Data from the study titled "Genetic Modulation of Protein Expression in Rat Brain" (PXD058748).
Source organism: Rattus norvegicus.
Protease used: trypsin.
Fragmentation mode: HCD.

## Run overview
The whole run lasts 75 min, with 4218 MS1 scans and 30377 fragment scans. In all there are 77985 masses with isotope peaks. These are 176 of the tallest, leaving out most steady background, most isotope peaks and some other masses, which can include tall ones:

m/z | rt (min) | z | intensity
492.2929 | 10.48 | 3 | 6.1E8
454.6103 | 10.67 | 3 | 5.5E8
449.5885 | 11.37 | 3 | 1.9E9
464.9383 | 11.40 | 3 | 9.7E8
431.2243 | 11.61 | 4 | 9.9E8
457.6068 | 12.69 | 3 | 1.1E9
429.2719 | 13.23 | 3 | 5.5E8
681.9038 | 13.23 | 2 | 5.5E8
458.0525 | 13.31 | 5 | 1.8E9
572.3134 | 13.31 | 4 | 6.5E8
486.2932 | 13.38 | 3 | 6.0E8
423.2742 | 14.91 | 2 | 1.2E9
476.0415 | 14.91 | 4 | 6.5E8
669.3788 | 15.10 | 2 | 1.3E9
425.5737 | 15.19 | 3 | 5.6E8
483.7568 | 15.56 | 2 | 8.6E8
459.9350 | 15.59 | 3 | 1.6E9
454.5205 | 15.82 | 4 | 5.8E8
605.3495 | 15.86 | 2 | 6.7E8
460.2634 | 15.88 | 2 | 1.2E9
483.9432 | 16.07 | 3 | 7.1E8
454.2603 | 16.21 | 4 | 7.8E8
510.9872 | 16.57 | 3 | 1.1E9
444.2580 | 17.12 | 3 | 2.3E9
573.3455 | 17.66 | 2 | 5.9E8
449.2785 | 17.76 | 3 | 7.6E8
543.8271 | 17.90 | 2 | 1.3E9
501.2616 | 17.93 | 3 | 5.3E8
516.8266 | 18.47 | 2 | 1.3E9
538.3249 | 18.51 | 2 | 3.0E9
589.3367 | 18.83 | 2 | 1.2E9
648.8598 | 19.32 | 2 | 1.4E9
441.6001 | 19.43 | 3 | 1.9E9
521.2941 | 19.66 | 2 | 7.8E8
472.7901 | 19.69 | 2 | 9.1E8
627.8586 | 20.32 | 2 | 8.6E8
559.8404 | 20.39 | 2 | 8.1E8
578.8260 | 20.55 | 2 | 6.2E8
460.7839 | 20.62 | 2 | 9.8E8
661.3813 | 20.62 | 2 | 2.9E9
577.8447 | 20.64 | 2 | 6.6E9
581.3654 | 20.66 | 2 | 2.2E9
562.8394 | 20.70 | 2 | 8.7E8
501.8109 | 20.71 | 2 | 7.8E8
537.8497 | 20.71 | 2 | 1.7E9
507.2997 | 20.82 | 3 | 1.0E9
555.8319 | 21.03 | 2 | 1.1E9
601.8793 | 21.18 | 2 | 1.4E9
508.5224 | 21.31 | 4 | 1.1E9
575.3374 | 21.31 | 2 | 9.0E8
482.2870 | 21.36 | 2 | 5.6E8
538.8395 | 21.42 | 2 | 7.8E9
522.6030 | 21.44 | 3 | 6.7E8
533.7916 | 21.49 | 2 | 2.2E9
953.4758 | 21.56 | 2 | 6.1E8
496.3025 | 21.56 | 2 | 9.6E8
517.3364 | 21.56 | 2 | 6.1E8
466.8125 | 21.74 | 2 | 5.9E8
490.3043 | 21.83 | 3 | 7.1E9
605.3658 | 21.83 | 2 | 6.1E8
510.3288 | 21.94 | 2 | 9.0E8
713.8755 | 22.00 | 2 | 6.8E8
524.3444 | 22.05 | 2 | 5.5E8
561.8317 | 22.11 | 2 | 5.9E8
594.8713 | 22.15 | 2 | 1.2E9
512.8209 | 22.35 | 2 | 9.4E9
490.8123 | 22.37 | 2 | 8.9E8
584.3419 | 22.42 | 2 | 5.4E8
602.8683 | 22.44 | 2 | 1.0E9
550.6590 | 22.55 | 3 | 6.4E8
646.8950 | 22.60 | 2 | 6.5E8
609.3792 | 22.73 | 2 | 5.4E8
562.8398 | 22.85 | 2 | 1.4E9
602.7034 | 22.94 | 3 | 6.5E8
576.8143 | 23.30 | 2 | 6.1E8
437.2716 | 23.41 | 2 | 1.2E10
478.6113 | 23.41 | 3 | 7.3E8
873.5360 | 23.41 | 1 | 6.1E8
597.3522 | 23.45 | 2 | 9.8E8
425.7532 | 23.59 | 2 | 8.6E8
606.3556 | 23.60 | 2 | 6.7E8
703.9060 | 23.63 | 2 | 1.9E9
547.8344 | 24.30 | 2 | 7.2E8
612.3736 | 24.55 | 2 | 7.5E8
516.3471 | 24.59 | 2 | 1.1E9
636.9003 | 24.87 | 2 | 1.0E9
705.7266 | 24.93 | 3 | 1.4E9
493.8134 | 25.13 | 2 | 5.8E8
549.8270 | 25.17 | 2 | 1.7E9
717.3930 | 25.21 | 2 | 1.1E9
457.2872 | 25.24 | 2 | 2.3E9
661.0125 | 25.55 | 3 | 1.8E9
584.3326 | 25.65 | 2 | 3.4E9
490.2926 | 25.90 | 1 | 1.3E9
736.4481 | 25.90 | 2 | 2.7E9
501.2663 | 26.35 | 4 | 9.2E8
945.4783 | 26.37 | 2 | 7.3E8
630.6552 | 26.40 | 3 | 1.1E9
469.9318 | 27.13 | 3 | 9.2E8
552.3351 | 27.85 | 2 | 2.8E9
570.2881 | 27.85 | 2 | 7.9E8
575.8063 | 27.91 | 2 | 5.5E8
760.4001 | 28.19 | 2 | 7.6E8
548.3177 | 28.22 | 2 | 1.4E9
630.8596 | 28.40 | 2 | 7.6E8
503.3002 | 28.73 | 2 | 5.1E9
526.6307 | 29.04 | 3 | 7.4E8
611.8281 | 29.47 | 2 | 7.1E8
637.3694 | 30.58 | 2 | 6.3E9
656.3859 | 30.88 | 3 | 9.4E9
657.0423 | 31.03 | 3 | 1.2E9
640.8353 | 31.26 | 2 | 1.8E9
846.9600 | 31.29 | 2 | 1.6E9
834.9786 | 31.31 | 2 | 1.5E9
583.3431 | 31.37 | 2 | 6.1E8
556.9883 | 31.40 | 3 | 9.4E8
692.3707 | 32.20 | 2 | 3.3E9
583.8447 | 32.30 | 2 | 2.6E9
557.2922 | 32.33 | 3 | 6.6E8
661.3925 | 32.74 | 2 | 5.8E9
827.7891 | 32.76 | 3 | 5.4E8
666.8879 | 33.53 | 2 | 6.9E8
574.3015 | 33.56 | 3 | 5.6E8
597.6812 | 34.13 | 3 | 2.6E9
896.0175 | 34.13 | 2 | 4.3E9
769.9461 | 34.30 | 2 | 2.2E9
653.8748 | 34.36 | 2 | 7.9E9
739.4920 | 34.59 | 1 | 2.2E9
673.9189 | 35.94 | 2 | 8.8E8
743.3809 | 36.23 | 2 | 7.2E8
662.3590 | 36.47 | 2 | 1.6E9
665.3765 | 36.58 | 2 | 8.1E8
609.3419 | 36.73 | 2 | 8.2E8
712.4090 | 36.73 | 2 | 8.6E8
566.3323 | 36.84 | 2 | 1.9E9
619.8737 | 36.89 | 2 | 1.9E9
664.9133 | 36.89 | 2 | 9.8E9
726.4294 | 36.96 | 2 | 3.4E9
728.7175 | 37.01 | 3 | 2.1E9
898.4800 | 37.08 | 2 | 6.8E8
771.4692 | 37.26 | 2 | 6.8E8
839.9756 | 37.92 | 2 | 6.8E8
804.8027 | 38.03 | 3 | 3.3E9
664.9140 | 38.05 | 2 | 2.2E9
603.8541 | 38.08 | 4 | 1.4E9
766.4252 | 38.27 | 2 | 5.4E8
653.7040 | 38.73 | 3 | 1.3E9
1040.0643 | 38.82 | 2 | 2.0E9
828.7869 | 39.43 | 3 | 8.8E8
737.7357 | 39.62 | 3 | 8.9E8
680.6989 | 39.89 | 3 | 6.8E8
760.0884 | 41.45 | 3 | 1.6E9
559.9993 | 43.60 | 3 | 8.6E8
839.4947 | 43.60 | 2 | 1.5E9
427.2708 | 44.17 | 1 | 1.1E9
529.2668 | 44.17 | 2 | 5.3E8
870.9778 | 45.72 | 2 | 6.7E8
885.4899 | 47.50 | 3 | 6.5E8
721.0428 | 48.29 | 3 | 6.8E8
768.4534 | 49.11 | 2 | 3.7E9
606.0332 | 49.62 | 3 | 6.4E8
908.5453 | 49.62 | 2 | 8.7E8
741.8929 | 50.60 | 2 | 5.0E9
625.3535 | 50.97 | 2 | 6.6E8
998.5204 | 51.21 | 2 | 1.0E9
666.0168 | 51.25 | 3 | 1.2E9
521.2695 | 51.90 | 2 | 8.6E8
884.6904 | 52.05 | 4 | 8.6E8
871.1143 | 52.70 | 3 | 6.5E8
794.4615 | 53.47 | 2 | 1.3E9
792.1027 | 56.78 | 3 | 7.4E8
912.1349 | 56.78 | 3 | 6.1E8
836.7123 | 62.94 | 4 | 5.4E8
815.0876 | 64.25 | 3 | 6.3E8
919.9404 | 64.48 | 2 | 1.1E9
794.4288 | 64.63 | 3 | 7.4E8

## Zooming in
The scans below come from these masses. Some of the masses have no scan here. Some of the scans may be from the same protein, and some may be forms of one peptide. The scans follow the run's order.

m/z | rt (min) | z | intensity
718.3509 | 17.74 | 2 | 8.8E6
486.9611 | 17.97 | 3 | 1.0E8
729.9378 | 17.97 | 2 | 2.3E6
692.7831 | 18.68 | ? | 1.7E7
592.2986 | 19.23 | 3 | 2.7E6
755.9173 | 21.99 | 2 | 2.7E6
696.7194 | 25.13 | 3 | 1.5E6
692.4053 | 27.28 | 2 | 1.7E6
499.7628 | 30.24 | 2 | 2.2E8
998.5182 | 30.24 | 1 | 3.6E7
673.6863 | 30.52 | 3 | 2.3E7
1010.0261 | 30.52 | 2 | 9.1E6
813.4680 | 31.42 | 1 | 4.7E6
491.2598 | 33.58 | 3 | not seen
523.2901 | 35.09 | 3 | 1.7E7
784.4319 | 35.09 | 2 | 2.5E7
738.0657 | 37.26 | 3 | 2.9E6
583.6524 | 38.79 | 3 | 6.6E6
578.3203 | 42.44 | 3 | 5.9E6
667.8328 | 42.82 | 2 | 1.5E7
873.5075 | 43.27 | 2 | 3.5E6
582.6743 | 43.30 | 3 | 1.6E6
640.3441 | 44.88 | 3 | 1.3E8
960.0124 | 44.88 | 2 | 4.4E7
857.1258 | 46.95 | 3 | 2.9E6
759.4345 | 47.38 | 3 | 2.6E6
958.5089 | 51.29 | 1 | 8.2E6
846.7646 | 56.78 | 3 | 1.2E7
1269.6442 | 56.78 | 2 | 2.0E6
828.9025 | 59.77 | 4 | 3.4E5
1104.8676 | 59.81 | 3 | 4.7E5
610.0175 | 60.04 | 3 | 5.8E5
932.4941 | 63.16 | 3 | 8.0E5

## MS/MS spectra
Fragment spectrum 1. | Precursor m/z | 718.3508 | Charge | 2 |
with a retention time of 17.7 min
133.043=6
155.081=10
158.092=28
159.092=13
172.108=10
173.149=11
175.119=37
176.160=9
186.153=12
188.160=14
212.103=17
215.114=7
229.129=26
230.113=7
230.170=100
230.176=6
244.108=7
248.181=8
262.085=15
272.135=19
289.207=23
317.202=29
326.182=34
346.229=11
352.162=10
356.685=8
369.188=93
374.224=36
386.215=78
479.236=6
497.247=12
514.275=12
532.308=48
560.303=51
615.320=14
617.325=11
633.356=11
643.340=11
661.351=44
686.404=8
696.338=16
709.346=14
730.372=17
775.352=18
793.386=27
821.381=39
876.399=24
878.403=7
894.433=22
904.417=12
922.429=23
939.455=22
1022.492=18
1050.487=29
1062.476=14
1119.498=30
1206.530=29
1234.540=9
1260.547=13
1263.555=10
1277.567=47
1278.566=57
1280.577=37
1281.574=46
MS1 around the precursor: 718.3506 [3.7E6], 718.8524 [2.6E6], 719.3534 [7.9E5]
Peptide candidates: {"(tmt)-SGWTC(cam)TQPGGR": 0.99}
Ion assignments:
133.043  immonium C(cam)
155.081  int(PG)
158.092  y_1-NH3
159.092  immonium W
175.119  y_1
212.103  int(PGG)
215.114  y_2-NH3
230.113  int(TQ)
230.170  tag ion
244.108  int(GW)
262.085  int(TC(cam))
272.135  y_3-NH3
289.207  a_1
317.202  b_1
346.229  a_2
369.188  y_4-NH3
374.224  b_2
386.215  y_4
497.247  y_5-NH3
514.275  y_5
532.308  a_3
560.303  b_3
615.320  y_6
633.356  a_4
643.340  b_4-H2O
661.351  b_4
709.346  parent-H2O(2+)
775.352  y_7
793.386  a_5
821.381  b_5
876.399  y_8
894.433  a_6
904.417  b_6-H2O
922.429  b_6
1022.492  a_7
1050.487  b_7
1062.476  y_9
1119.498  y_10

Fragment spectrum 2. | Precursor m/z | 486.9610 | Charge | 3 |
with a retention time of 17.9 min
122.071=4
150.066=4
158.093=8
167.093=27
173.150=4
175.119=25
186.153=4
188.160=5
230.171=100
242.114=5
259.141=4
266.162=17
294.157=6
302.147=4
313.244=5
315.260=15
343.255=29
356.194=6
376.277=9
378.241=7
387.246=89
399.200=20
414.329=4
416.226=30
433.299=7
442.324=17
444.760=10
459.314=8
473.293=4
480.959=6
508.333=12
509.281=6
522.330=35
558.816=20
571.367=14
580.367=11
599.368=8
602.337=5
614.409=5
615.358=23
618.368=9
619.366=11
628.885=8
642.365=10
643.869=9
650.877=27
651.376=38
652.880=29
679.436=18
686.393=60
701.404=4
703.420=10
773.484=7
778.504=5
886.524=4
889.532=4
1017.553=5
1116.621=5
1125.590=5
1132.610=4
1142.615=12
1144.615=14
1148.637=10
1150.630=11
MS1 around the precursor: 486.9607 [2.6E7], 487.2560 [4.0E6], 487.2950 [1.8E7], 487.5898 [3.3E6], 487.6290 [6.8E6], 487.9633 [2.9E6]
Peptide candidates: {"(tmt)-LVEDK(tmt)PGSR": 0.99}
Ion assignments:
158.093  y_1-NH3
175.119  y_1
230.171  tag ion
242.114  int(PGS)
302.147  y_3-NH3
315.260  a_1
343.255  b_1
378.241  y_5-H2O(2+)
387.246  y_5(2+)
399.200  y_4-NH3
414.329  a_2
416.226  y_4
442.324  b_2
444.760  y_6(2+)
473.293  int(DK(tmt))
480.959  parent-H2O(3+)
509.281  y_7(2+)
522.330  b_5(2+)
558.816  y_8(2+)
571.367  b_3
599.368  b_7(2+)
602.337  int(EDK(tmt))
686.393  b_4
701.404  int(VEDK(tmt))
773.484  y_5
1017.553  y_7
1116.621  y_8

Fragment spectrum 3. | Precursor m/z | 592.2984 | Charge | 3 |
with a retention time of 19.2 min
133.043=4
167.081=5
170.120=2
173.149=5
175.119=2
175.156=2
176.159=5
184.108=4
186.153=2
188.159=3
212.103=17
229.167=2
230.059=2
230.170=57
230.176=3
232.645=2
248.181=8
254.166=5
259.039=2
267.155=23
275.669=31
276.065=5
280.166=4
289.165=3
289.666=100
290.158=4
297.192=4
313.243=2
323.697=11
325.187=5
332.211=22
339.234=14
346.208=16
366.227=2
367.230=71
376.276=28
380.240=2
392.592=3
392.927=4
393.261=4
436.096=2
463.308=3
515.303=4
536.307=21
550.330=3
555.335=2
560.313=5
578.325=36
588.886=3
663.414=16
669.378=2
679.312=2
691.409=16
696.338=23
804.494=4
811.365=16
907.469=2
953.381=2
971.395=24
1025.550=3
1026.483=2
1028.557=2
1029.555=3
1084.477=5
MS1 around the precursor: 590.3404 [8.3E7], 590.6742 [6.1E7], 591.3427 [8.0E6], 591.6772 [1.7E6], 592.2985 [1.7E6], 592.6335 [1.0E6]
Peptide candidates: {"(tmt)-HPNIIC(cam)DC(cam)C(cam)K(tmt)": 0.99}
Ion assignments:
133.043  immonium C(cam)
184.108  int(PN-CO)
212.103  int(PN)
230.170  tag ion
232.645  b_2(2+)
276.065  int(C(cam)D)
289.666  b_3(2+)
325.187  int(PNI)
339.234  a_1
346.208  b_4(2+)
367.230  b_1
376.276  y_1
436.096  int(C(cam)DC(cam))
536.307  y_2
550.330  a_3
560.313  b_3-H2O
578.325  b_3
663.414  a_4
679.312  y_3-NH3
691.409  b_4
696.338  y_3
804.494  b_5
811.365  y_4
953.381  y_5-H2O
971.395  y_5
1084.477  y_6

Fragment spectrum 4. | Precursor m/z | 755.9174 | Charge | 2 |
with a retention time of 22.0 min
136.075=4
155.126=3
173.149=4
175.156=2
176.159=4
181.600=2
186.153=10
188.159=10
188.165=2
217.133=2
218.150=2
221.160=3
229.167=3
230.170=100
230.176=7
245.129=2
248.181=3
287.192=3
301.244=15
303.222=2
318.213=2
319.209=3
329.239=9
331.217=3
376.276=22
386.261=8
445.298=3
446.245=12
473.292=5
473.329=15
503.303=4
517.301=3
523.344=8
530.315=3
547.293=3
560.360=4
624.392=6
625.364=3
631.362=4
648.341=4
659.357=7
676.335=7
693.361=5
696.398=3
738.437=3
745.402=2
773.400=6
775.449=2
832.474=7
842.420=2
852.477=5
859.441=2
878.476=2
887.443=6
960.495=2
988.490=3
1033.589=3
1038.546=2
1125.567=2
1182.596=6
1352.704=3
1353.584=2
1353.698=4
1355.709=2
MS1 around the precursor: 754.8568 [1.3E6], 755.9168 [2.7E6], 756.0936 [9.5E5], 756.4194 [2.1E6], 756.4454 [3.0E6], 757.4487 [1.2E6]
Peptide candidates: {"(tmt)-VGSGENNTFK(tmt)": 0.99}
Ion assignments:
230.170  tag ion
301.244  a_1
329.239  b_1
376.276  y_1
386.261  b_2
445.298  a_3
473.292  b_3
523.344  y_2
530.315  b_4
624.392  y_3
631.362  a_5
659.357  b_5
738.437  y_4
745.402  a_6
773.400  b_6
852.477  y_5
887.443  b_7
960.495  a_8
988.490  b_8
1038.546  y_7
1125.567  y_8
1182.596  y_9

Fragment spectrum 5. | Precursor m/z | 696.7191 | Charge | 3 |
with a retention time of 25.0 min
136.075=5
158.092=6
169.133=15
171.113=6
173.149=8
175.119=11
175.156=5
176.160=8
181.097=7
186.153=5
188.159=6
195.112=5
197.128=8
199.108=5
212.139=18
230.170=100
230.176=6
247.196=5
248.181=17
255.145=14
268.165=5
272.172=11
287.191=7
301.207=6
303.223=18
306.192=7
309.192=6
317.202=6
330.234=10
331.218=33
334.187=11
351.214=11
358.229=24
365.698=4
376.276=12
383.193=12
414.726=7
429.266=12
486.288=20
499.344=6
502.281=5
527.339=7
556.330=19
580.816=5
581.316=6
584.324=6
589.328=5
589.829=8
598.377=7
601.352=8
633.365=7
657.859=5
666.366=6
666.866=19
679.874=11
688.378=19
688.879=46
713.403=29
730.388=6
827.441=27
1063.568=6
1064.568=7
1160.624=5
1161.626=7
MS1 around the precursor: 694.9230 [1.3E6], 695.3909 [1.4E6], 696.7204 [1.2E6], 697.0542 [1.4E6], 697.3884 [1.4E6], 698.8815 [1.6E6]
Peptide candidates: {"(tmt)-TPVADPTPPRPPPYTPR": 0.99}
Ion assignments:
136.075  immonium Y
158.092  y_1-NH3
175.119  y_1
230.170  tag ion
255.145  y_2-NH3
268.165  int(PVA)
272.172  y_2
303.223  a_1
331.218  b_1
351.214  int(PPR)
365.698  y_6(2+)
383.193  int(PVAD)
499.344  a_3
527.339  b_3
580.816  y_10-NH3(2+)
581.316  y_10-NH3(2+) iso1
589.328  y_10(2+)
598.377  b_4
688.378  y_12(2+)
713.403  b_5
730.388  y_6
827.441  y_7
1063.568  y_9-NH3
1064.568  y_9-NH3 iso1
1160.624  y_10-NH3

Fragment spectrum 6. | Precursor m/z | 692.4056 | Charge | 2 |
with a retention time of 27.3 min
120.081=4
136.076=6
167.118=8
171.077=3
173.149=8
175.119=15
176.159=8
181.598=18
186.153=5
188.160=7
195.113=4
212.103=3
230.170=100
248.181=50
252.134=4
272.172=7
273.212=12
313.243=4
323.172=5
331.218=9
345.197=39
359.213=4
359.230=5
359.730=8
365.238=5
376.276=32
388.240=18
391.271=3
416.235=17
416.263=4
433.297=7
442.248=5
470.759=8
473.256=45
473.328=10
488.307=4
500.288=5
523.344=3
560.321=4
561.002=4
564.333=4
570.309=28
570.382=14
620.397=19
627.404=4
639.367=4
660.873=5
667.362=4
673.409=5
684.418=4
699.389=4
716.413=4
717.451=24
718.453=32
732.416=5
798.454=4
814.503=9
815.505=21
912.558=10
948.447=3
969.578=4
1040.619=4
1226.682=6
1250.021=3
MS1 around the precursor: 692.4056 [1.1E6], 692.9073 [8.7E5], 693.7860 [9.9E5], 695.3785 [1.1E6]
Peptide candidates: {"(tmt)-DAGPPPPFK(tmt)": 0.99}
Ion assignments:
120.081  immonium F
230.170  tag ion
252.134  int(GPP)
323.172  int(AGPP)
345.197  b_1
359.230  y_4(2+)
376.276  y_1
388.240  a_2
416.235  b_2
473.256  b_3
523.344  y_2
570.309  b_4
620.397  y_3
639.367  a_5
667.362  b_5
717.451  y_4
814.503  y_5

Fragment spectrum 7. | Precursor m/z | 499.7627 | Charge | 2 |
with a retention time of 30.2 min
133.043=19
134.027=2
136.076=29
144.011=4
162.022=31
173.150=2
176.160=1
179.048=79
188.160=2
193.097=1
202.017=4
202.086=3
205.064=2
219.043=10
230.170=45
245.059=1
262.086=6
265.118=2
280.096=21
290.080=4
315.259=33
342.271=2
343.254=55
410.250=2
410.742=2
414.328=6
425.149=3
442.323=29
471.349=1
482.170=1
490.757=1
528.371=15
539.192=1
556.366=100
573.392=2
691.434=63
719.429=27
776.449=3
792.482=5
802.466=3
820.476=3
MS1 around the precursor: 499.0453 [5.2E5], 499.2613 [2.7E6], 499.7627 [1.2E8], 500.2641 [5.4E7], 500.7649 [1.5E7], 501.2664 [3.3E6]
Peptide candidates: {"(tmt)-YINVGM(ox)G": 0.90}
Ion assignments:
136.076  immonium Y
205.064  y_2-H2O
230.170  tag ion
262.086  y_3-H2O
280.096  y_3
490.757  parent-H2O(2+)
691.434  a_4
719.429  b_4
776.449  b_5

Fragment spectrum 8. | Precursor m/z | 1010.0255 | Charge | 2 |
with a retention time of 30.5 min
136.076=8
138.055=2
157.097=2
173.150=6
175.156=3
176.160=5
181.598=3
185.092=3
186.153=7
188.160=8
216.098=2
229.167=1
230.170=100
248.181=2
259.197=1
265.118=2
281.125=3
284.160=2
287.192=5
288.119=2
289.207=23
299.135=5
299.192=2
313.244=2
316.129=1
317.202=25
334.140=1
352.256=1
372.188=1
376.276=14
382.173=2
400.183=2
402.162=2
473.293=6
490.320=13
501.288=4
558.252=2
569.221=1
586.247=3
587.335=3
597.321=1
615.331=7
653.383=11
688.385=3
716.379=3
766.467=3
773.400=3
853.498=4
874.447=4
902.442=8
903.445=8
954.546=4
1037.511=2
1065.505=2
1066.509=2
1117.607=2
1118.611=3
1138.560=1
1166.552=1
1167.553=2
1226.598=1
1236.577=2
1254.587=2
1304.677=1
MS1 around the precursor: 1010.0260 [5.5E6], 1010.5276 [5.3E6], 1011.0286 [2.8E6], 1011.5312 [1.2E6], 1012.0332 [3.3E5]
Peptide candidates: {"(tmt)-SPSNTGEYTSLYNK(tmt)": 0.99}
Ion assignments:
136.076  immonium Y
230.170  tag ion
281.125  int(PSN-H2O)
288.119  int(TGE)
289.207  a_1
299.135  int(PSN)
317.202  b_1
376.276  y_1
400.183  int(PSNT)
402.162  int(NTGE)
473.293  a_3
490.320  y_2
501.288  b_3
586.247  int(PSNTGE)
587.335  a_4
597.321  b_4-H2O
615.331  b_4
653.383  y_3
688.385  a_5
716.379  b_5
766.467  y_4
773.400  b_6
853.498  y_5
874.447  a_7
902.442  b_7
903.445  b_7 iso1
954.546  y_6
1037.511  a_8
1065.505  b_8
1066.509  b_8 iso1
1117.607  y_7
1138.560  a_9
1166.552  b_9
1167.553  b_9 iso1

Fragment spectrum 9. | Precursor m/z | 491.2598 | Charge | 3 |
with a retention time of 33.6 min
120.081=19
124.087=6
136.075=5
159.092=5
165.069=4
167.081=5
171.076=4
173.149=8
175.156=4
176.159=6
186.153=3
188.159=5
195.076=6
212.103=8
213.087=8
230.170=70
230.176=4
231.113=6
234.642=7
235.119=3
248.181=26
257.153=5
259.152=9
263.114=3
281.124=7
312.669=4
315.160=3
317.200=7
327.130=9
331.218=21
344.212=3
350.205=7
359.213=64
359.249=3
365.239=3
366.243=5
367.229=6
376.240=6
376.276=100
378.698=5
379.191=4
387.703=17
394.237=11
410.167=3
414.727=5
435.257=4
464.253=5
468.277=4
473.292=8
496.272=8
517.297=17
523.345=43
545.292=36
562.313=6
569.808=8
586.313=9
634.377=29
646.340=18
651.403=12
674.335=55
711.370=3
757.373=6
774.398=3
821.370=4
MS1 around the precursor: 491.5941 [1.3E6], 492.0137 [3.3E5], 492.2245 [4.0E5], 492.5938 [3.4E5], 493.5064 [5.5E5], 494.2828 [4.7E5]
Peptide candidates: {"(tmt)-EWEM(ox)QFK(tmt)": 0.99}
Ion assignments:
120.081  immonium F
159.092  immonium W
230.170  tag ion
331.218  a_1
359.213  b_1
359.249  y_1-NH3
376.276  y_1
517.297  a_2
523.345  y_2
545.292  b_2
634.377  y_3-NH3
646.340  a_3
651.403  y_3
674.335  b_3
757.373  b_4-CH4SO
821.370  b_4

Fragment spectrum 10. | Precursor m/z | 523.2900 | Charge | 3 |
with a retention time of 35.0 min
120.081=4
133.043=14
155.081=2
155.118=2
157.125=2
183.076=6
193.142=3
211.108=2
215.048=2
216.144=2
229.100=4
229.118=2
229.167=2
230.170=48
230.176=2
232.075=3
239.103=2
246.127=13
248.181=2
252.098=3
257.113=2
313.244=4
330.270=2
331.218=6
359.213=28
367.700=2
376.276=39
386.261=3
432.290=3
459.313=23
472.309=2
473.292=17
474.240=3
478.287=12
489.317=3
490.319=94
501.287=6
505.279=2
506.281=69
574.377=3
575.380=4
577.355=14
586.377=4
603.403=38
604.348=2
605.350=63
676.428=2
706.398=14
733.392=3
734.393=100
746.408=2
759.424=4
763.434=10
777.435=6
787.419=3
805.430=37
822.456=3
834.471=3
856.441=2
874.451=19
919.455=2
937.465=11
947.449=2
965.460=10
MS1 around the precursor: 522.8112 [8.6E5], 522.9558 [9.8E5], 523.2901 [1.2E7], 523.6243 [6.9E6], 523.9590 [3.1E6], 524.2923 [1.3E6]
Peptide candidates: {"(tmt)-EFVEAC(cam)LNK(tmt)": 0.99}
Ion assignments:
120.081  immonium F
133.043  immonium C(cam)
211.108  int(VE-H2O)
229.118  int(VE)
230.170  tag ion
232.075  int(AC(cam))
331.218  a_1
359.213  b_1
376.276  y_1
472.309  y_2-H2O
473.292  y_2-NH3
478.287  a_2
490.319  y_2
506.281  b_2
577.355  a_3
586.377  y_3-NH3
603.403  y_3
605.350  b_3
706.398  a_4
734.393  b_4
746.408  y_4-NH3
763.434  y_4
777.435  a_5
787.419  b_5-H2O
805.430  b_5
834.471  y_5
937.465  a_6
947.449  b_6-H2O
965.460  b_6

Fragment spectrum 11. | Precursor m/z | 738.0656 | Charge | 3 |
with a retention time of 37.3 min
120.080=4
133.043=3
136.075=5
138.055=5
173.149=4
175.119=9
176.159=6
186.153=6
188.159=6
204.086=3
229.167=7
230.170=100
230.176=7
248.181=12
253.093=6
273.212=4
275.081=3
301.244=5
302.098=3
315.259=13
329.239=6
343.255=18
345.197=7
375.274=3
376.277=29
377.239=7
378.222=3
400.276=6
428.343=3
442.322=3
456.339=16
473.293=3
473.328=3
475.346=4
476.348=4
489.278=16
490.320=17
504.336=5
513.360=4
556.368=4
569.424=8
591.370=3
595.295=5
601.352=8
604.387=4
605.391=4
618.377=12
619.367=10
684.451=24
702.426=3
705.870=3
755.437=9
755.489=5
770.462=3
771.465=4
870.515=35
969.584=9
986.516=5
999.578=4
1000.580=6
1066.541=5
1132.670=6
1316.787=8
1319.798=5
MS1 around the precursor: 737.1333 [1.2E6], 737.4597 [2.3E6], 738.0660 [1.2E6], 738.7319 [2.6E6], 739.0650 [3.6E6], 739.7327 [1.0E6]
Peptide candidates: {"(tmt)-LLLDADVC(cam)NVDHQNK(tmt)": 0.99}
Ion assignments:
133.043  immonium C(cam)
230.170  tag ion
302.098  int(DAD)
315.259  a_1
343.255  b_1
376.277  y_1
378.222  y_4(2+)
428.343  a_2
456.339  b_2
473.293  y_2-NH3
490.320  y_2
569.424  b_3
601.352  y_3-NH3
618.377  y_3
684.451  b_4
755.437  y_4
755.489  b_5
870.515  b_6
969.584  b_7
1066.541  y_7-NH3

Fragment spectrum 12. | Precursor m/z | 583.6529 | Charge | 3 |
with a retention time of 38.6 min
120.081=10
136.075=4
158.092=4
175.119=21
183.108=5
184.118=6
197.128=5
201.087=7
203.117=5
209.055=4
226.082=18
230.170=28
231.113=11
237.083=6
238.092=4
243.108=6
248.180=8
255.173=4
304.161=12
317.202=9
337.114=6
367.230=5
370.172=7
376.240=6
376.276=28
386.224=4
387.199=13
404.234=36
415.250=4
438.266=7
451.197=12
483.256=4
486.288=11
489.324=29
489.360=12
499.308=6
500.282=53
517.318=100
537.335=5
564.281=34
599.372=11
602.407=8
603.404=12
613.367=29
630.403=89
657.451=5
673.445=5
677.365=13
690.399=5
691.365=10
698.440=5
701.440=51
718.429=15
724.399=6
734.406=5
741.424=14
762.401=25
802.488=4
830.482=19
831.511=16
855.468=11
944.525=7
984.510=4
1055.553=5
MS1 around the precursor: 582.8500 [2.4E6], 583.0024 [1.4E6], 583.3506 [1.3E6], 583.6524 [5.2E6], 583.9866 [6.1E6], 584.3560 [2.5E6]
Peptide candidates: {"(tmt)-SSLLAENQILM(ox)ER": 0.99}
Ion assignments:
158.092  y_1-NH3
175.119  y_1
201.087  int(AE)
230.170  tag ion
243.108  int(NQ)
304.161  y_2
317.202  b_1
376.240  a_2
386.224  b_2-H2O
387.199  y_3-CH4SO
404.234  b_2
451.197  y_3
489.324  a_3
499.308  b_3-H2O
500.282  y_4-CH4SO
517.318  b_3
564.281  y_4
602.407  a_4
613.367  y_5-CH4SO
630.403  b_4
673.445  a_5
677.365  y_5
701.440  b_5
741.424  y_6-CH4SO
802.488  a_6
830.482  b_6
855.468  y_7-CH4SO
944.525  b_7
984.510  y_8-CH4SO
1055.553  b_8-NH3

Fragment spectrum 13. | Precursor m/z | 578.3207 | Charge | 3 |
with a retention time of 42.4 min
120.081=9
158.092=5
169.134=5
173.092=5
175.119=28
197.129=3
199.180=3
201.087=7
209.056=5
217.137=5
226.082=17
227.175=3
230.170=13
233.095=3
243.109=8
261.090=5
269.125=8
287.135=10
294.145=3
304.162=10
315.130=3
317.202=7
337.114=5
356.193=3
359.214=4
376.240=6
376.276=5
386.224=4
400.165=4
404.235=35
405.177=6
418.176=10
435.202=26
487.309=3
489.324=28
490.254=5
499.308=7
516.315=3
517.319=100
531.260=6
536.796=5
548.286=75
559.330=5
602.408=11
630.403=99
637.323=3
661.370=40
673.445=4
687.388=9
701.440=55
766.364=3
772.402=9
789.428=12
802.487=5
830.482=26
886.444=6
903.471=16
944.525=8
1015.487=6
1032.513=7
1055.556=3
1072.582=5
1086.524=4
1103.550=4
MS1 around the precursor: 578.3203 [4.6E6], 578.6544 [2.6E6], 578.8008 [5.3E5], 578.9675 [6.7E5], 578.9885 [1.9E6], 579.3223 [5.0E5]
Relative to scan 12, this peptide measures about 16.00 Da lighter. The peaks in common include scan 12's b_2, b_3, b_4, b_5, b_6, b_7, y_1 and y_2. Moved by the same mass: that scan's y_3 to 435.202, y_4 to 548.286, y_5 to 661.370.
Peptide candidates: {"(tmt)-SSLLAENQILMER": 0.99}
Ion assignments:
158.092  y_1-NH3
173.092  int(AE-CO)
175.119  y_1
199.180  int(LL-CO)
201.087  int(AE)
227.175  int(LL)
230.170  tag ion
233.095  int(ME-CO)
243.109  int(NQ)
261.090  int(ME)
287.135  y_2-NH3
304.162  y_2
315.130  int(AEN)
317.202  b_1
356.193  int(NQI)
376.240  a_2
386.224  b_2-H2O
404.235  b_2
418.176  y_3-NH3
435.202  y_3
489.324  a_3
499.308  b_3-H2O
517.319  b_3
531.260  y_4-NH3
548.286  y_4
602.408  a_4
630.403  b_4
661.370  y_5
673.445  a_5
701.440  b_5
772.402  y_6-NH3
789.428  y_6
802.487  a_6
830.482  b_6
886.444  y_7-NH3
903.471  y_7
944.525  b_7
1015.487  y_8-NH3
1032.513  y_8
1055.556  b_8-NH3
1072.582  b_8
1086.524  y_9-NH3
1103.550  y_9

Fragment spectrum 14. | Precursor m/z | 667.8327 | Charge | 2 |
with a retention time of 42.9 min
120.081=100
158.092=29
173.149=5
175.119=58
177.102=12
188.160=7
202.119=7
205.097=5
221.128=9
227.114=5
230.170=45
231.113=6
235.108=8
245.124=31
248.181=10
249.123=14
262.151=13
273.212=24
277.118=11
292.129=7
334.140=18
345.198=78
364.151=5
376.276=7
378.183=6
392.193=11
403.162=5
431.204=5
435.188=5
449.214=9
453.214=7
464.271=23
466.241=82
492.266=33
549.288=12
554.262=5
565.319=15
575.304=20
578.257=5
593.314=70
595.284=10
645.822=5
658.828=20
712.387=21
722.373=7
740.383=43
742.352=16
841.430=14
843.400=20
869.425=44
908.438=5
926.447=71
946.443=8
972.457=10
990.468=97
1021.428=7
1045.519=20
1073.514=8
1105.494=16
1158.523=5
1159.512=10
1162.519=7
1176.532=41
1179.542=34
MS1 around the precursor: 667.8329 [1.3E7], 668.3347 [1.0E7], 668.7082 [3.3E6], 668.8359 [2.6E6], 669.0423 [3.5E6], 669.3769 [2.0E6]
Peptide candidates: {"(tmt)-DFTFEGFSR": 0.99}
Ion assignments:
120.081  immonium F
158.092  y_1-NH3
175.119  y_1
177.102  int(GF-CO)
205.097  int(GF)
221.128  int(FT-CO)
230.170  tag ion
231.113  int(FT-H2O)
235.108  int(FS)
245.124  y_2-NH3
249.123  int(FT)
262.151  y_2
277.118  int(FE)
292.129  int(GFS)
334.140  int(FEG)
345.198  b_1
392.193  y_3-NH3
435.188  int(TFEG)
449.214  y_4-NH3
464.271  a_2
466.241  y_4
492.266  b_2
565.319  a_3
575.304  b_3-H2O
578.257  y_5-NH3
593.314  b_3
595.284  y_5
658.828  parent-H2O(2+)
712.387  a_4
722.373  b_4-H2O
740.383  b_4
742.352  y_6
841.430  a_5
843.400  y_7
869.425  b_5
908.438  b_6-H2O
926.447  b_6
972.457  y_8-H2O
990.468  y_8
1045.519  a_7
1073.514  b_7

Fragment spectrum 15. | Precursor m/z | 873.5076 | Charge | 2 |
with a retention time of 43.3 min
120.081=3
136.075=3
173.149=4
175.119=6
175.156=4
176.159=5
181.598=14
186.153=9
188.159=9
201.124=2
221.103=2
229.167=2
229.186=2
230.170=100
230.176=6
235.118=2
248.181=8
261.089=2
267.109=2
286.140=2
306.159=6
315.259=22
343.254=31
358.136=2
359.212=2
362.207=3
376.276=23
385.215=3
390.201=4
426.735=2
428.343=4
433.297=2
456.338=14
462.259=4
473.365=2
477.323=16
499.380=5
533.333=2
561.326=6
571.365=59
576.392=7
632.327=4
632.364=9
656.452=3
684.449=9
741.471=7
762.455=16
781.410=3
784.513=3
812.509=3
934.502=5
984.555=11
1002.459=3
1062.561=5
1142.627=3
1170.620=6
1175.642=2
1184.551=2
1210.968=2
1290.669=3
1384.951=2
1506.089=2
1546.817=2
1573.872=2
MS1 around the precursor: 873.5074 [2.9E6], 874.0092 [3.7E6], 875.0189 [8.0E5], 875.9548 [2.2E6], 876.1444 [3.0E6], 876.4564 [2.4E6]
Peptide candidates: {"(tmt)-LLDLGAGDGEVTK(tmt)": 0.99}
Ion assignments:
201.124  int(VT)
230.170  tag ion
286.140  int(DLG)
315.259  a_1
343.254  b_1
376.276  y_1
428.343  a_2
456.338  b_2
477.323  y_2
571.365  b_3
576.392  y_3
656.452  a_4
684.449  b_4
741.471  b_5
762.455  y_5
784.513  a_6
812.509  b_6
934.502  y_7
984.555  b_8
1062.561  y_9
1142.627  a_10
1170.620  b_10
1175.642  y_10
1290.669  y_11

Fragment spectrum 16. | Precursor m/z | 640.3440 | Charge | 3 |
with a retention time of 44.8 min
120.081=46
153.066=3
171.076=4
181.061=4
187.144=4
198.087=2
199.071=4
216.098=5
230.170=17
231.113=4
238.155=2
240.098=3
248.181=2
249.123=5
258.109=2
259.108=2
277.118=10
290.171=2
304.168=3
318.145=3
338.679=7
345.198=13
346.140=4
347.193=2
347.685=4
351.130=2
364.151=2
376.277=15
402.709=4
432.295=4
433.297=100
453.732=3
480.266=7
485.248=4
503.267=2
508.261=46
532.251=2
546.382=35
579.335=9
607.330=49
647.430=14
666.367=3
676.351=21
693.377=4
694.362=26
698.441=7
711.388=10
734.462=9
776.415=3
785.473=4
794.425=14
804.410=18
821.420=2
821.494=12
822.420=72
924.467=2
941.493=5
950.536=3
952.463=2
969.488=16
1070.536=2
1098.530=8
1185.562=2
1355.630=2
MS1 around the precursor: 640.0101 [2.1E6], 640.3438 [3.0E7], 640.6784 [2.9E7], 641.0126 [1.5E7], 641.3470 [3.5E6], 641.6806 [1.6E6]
Peptide candidates: {"(tmt)-DYVSQFESSTLGK(tmt)": 0.99}
Ion assignments:
120.081  immonium F
198.087  int(SQ-H2O)
216.098  int(SQ)
230.170  tag ion
249.123  int(FE-CO)
259.108  int(FE-H2O)
277.118  int(FE)
345.198  b_1
346.140  int(FES-H2O)
364.151  int(FES)
376.277  y_1
433.297  y_2
480.266  a_2
508.261  b_2
546.382  y_3
579.335  a_3
607.330  b_3
647.430  y_4
666.367  a_4
676.351  b_4-H2O
694.362  b_4
734.462  y_5
794.425  a_5
804.410  b_5-H2O
821.494  y_6
822.420  b_5
941.493  a_6
950.536  y_7
952.463  b_6-NH3
969.488  b_6
1070.536  a_7
1098.530  b_7
1185.562  b_8
1355.630  b_10-H2O

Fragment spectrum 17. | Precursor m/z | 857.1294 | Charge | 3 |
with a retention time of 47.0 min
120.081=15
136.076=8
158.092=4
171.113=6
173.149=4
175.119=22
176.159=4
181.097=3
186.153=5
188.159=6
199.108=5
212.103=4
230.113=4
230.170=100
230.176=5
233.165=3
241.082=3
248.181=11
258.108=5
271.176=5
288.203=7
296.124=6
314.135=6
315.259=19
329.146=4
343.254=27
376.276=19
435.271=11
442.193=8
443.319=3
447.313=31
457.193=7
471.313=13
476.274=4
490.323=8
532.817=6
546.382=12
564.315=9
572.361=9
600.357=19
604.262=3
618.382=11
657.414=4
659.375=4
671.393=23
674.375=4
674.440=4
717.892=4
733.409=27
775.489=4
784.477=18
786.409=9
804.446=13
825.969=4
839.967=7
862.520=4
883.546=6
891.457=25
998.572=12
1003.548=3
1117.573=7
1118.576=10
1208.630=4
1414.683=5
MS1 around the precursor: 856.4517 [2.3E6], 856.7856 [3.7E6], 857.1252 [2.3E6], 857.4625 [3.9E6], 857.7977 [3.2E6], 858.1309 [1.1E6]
Peptide candidates: {"(tmt)-LQEALVDC(cam)YK(tmt)PTEEFIR": 0.99}
Ion assignments:
120.081  immonium F
136.076  immonium Y
158.092  y_1-NH3
171.113  int(PT-CO)
175.119  y_1
181.097  int(PT-H2O)
199.108  int(PT)
230.113  int(QE-CO)
230.170  tag ion
258.108  int(QE)
271.176  y_2-NH3
288.203  y_2
315.259  a_1
329.146  int(QEA)
343.254  b_1
435.271  y_3
443.319  a_2
457.193  int(PTEE)
471.313  b_2
564.315  y_4
572.361  a_3
600.357  b_3
604.262  int(PTEEF)
618.382  int(YK(tmt)P)
671.393  b_4
784.477  b_5
786.409  y_10(2+)
839.967  b_10(2+)
883.546  b_6
891.457  y_7
998.572  b_7

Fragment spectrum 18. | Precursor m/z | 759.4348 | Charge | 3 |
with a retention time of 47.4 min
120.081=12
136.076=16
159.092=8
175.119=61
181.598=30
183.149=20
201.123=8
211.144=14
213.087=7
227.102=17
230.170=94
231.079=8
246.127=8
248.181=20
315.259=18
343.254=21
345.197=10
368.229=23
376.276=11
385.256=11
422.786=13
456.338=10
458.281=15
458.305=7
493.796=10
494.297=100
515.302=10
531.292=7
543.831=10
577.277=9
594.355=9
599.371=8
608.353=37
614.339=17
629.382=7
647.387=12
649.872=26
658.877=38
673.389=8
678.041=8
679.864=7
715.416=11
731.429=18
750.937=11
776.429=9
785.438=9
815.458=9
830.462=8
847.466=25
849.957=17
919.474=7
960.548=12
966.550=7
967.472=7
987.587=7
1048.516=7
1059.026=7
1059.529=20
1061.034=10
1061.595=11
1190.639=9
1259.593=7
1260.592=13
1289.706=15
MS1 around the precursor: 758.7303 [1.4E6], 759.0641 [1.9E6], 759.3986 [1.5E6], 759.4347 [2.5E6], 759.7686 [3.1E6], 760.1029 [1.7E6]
Peptide candidates: {"(tmt)-DK(tmt)GIDVETIAEVYPIR": 0.99}
Ion assignments:
136.076  immonium Y
175.119  y_1
183.149  int(PI-CO)
211.144  int(PI)
230.170  tag ion
345.197  b_1
368.229  y_3-NH3
385.256  y_3
494.297  b_5(2+)
531.292  y_4-NH3
543.831  b_6(2+)
608.353  b_7(2+)
647.387  y_5
649.872  b_8-H2O(2+)
658.877  b_8(2+)
715.416  b_9(2+)
750.937  b_10(2+)
776.429  y_6
815.458  b_11(2+)
847.466  y_7
960.548  y_8
966.550  y_15(2+)
987.587  b_5
1061.595  y_9
1190.639  y_10
1289.706  y_11

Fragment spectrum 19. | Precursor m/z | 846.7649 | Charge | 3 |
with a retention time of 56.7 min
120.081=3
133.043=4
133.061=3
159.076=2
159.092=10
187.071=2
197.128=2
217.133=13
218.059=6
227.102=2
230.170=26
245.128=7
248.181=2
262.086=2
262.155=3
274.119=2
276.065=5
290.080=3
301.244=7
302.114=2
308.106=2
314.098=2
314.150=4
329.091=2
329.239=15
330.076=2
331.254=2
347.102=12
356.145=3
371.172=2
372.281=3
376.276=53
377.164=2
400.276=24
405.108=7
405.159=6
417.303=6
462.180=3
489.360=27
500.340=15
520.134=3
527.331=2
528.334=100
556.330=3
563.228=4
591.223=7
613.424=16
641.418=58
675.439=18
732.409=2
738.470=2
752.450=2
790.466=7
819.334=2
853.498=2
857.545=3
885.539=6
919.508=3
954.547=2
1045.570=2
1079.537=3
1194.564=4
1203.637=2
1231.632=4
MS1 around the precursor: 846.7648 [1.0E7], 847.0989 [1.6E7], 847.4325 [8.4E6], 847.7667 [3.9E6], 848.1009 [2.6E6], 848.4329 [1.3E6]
Peptide candidates: {"(tmt)-VAQIPFC(cam)GEIDC(cam)EDWIK(tmt)": 0.99}
Ion assignments:
120.081  immonium F
133.043  immonium C(cam)
159.076  int(GE-CO)
159.092  immonium W
187.071  int(GE)
217.133  int(PF-CO)
218.059  int(C(cam)G)
230.170  tag ion
245.128  int(PF)
262.086  int(C(cam)E-CO)
274.119  int(DW-CO)
276.065  int(DC(cam))
290.080  int(C(cam)E)
301.244  a_1
302.114  int(DW)
308.106  int(FC(cam))
329.091  int(C(cam)GE-H2O)
329.239  b_1
347.102  int(C(cam)GE)
372.281  a_2
376.276  y_1
400.276  b_2
405.108  int(DC(cam)E)
405.159  int(PFC(cam))
462.180  int(PFC(cam)G)
489.360  y_2
500.340  a_3
520.134  int(DC(cam)ED)
528.334  b_3
591.223  int(PFC(cam)GE)
613.424  a_4
641.418  b_4
675.439  y_3
738.470  b_5
790.466  y_4
857.545  a_6
885.539  b_6
919.508  y_5
1045.570  b_7
1079.537  y_6
1194.564  y_7
1203.637  a_9
1231.632  b_9

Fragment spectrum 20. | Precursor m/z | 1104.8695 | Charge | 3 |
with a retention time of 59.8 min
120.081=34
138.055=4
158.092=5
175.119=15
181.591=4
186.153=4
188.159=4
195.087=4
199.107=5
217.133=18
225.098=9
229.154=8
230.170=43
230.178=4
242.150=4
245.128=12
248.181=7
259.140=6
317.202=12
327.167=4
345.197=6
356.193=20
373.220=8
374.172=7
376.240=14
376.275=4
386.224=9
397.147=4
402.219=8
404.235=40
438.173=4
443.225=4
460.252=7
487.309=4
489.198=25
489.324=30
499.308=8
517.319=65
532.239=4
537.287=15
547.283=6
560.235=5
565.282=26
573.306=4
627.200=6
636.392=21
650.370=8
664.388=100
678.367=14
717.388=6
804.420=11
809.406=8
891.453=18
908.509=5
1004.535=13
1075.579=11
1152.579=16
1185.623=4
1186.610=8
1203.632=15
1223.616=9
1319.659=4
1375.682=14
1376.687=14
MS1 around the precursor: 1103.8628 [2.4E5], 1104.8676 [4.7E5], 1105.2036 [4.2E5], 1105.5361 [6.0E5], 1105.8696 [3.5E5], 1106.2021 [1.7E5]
Peptide candidates: {"(tmt)-SSLFPFEDAFLDDSHGDQALSSGLSSPTR": 0.99}
Ion assignments:
120.081  immonium F
158.092  y_1-NH3
175.119  y_1
195.087  int(HG)
199.107  int(PT)
217.133  int(FP-CO)
225.098  int(SH)
230.170  tag ion
245.128  int(FP)
259.140  y_2-NH3
317.202  b_1
356.193  y_3-NH3
373.220  y_3
374.172  int(PFE)
376.240  a_2
386.224  b_2-H2O
397.147  int(DSHG)
404.235  b_2
438.173  int(HGDQ)
443.225  y_4-NH3
460.252  y_4
489.198  int(PFED)
489.324  a_3
499.308  b_3-H2O
517.319  b_3
547.283  y_5
560.235  int(PFEDA)
636.392  a_4
664.388  b_4
717.388  y_7
804.420  y_8
891.453  y_9
908.509  b_6
1004.535  y_10
1075.579  y_11
1152.579  b_8
1185.623  y_12-H2O
1186.610  y_12-NH3
1203.632  y_12
1223.616  b_9
1375.682  y_14
1376.687  y_14 iso1

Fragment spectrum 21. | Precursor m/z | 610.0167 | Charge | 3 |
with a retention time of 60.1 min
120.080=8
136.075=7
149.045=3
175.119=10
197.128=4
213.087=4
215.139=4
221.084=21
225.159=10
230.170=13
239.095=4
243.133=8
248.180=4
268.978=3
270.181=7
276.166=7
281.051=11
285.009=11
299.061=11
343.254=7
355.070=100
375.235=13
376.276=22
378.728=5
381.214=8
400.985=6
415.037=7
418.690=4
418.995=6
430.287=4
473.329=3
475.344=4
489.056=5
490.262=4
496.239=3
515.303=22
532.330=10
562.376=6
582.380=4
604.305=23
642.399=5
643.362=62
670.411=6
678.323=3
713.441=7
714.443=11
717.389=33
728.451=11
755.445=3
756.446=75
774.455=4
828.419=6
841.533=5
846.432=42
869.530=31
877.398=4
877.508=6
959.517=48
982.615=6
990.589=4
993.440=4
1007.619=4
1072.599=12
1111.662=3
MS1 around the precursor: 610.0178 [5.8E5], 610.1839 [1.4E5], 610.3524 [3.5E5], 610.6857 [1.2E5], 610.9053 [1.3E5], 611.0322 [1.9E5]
Peptide candidates: {"(tmt)-IGDQLLLEINDVTR": 0.99}
Ion assignments:
175.119  y_1
215.139  int(LE-CO)
230.170  tag ion
243.133  int(LE)
276.166  y_2
343.254  b_1
375.235  y_3
490.262  y_4
515.303  b_3
604.305  y_5
643.362  b_4
717.389  y_6
728.451  a_5
756.446  b_5
828.419  y_7-H2O
841.533  a_6
846.432  y_7
869.530  b_6
959.517  y_8
982.615  b_7
1072.599  y_9
1111.662  b_8

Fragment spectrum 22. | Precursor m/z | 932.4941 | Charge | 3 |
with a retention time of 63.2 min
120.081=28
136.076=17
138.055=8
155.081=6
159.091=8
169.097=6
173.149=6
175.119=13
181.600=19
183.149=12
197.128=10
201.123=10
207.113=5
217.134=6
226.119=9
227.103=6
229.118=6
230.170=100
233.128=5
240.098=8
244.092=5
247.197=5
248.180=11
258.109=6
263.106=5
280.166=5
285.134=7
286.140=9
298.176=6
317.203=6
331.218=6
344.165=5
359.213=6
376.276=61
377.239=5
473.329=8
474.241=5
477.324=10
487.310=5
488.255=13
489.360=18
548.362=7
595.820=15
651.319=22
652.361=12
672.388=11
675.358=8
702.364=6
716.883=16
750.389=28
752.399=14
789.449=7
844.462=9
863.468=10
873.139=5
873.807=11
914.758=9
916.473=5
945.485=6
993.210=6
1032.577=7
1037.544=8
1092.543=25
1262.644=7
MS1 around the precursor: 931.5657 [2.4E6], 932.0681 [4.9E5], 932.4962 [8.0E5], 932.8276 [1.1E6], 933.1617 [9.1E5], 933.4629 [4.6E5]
Peptide candidates: {"(tmt)-EEYVLNDIGVIFHGDFNDIK(tmt)": 0.99}
Ion assignments:
120.081  immonium F
136.076  immonium Y
230.170  tag ion
286.140  int(DIG)
331.218  a_1
359.213  b_1
376.276  y_1
488.255  b_2
489.360  y_2
651.319  b_3
750.389  b_4
863.468  b_5
1037.544  y_7
1092.543  b_7
1262.644  b_9

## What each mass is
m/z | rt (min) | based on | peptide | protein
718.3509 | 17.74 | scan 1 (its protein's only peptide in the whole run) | (tmt)-SGWTC(cam)TQPGGR | Tafa5 (rests on one peptide)
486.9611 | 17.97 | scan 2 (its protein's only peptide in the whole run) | (tmt)-LVEDK(tmt)PGSR | Srsf4 (rests on one peptide)
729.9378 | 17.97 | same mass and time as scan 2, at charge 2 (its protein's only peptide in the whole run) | (tmt)-LVEDK(tmt)PGSR | Srsf4 (rests on one peptide)
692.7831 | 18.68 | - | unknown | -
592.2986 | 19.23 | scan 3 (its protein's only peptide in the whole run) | (tmt)-HPNIIC(cam)DC(cam)C(cam)K(tmt) | Mib2 (rests on one peptide)
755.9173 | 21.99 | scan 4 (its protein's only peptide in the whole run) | (tmt)-VGSGENNTFK(tmt) | Dzank1 (rests on one peptide)
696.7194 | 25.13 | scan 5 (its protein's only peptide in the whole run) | (tmt)-TPVADPTPPRPPPYTPR | Dnajc30 (rests on one peptide)
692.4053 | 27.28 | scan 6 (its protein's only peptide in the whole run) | (tmt)-DAGPPPPFK(tmt) | Sema4g (rests on one peptide)
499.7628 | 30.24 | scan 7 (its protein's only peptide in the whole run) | (tmt)-YINVGM(ox)G | Apeg3 (rests on one peptide)
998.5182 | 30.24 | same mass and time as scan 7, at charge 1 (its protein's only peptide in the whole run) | (tmt)-YINVGM(ox)G | Apeg3 (rests on one peptide)
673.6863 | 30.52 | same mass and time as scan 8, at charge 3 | (tmt)-SPSNTGEYTSLYNK(tmt) | Eprs1
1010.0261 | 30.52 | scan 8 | (tmt)-SPSNTGEYTSLYNK(tmt) | Eprs1
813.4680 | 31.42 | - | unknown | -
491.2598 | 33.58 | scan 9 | (tmt)-EWEM(ox)QFK(tmt) | Pgrmc2
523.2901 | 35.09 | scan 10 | (tmt)-EFVEAC(cam)LNK(tmt) | Stk24
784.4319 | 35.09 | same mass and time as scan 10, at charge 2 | (tmt)-EFVEAC(cam)LNK(tmt) | Stk24
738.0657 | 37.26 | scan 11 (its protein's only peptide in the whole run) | (tmt)-LLLDADVC(cam)NVDHQNK(tmt) | Kank1 (rests on one peptide)
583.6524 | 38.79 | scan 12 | (tmt)-SSLLAENQILM(ox)ER | Hook3
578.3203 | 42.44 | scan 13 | (tmt)-SSLLAENQILMER | Hook3
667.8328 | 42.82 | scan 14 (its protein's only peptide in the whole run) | (tmt)-DFTFEGFSR | Zer1 (rests on one peptide)
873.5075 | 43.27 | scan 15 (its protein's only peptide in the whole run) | (tmt)-LLDLGAGDGEVTK(tmt) | Mettl9 (rests on one peptide)
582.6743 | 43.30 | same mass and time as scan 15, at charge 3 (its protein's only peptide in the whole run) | (tmt)-LLDLGAGDGEVTK(tmt) | Mettl9 (rests on one peptide)
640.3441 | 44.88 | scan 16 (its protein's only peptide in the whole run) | (tmt)-DYVSQFESSTLGK(tmt) | Apoa1 (rests on one peptide)
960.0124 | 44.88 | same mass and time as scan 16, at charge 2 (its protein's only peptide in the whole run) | (tmt)-DYVSQFESSTLGK(tmt) | Apoa1 (rests on one peptide)
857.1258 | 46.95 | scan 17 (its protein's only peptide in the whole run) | (tmt)-LQEALVDC(cam)YK(tmt)PTEEFIR | Ppp1r14c (rests on one peptide)
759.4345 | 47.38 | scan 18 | (tmt)-DK(tmt)GIDVETIAEVYPIR | Phka1
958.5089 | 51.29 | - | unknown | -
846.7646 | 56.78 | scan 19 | (tmt)-VAQIPFC(cam)GEIDC(cam)EDWIK(tmt) | Eprs1
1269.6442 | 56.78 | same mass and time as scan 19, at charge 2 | (tmt)-VAQIPFC(cam)GEIDC(cam)EDWIK(tmt) | Eprs1
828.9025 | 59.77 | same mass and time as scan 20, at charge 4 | (tmt)-SSLFPFEDAFLDDSHGDQALSSGLSSPTR | Cpeb3
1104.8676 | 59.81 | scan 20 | (tmt)-SSLFPFEDAFLDDSHGDQALSSGLSSPTR | Cpeb3
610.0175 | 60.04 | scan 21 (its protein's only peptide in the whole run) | (tmt)-IGDQLLLEINDVTR | Stoml1 (rests on one peptide)
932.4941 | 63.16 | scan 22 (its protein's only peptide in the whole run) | (tmt)-EEYVLNDIGVIFHGDFNDIK(tmt) | F13a1 (rests on one peptide)

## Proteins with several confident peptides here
- Scans 8 and 19: 2 peptides of Bifunctional glutamate/proline--tRNA ligase (Eprs1, A0A8I6GJ92). These scans cover residues 823-836 and 1449-1465 of its 1519 residues.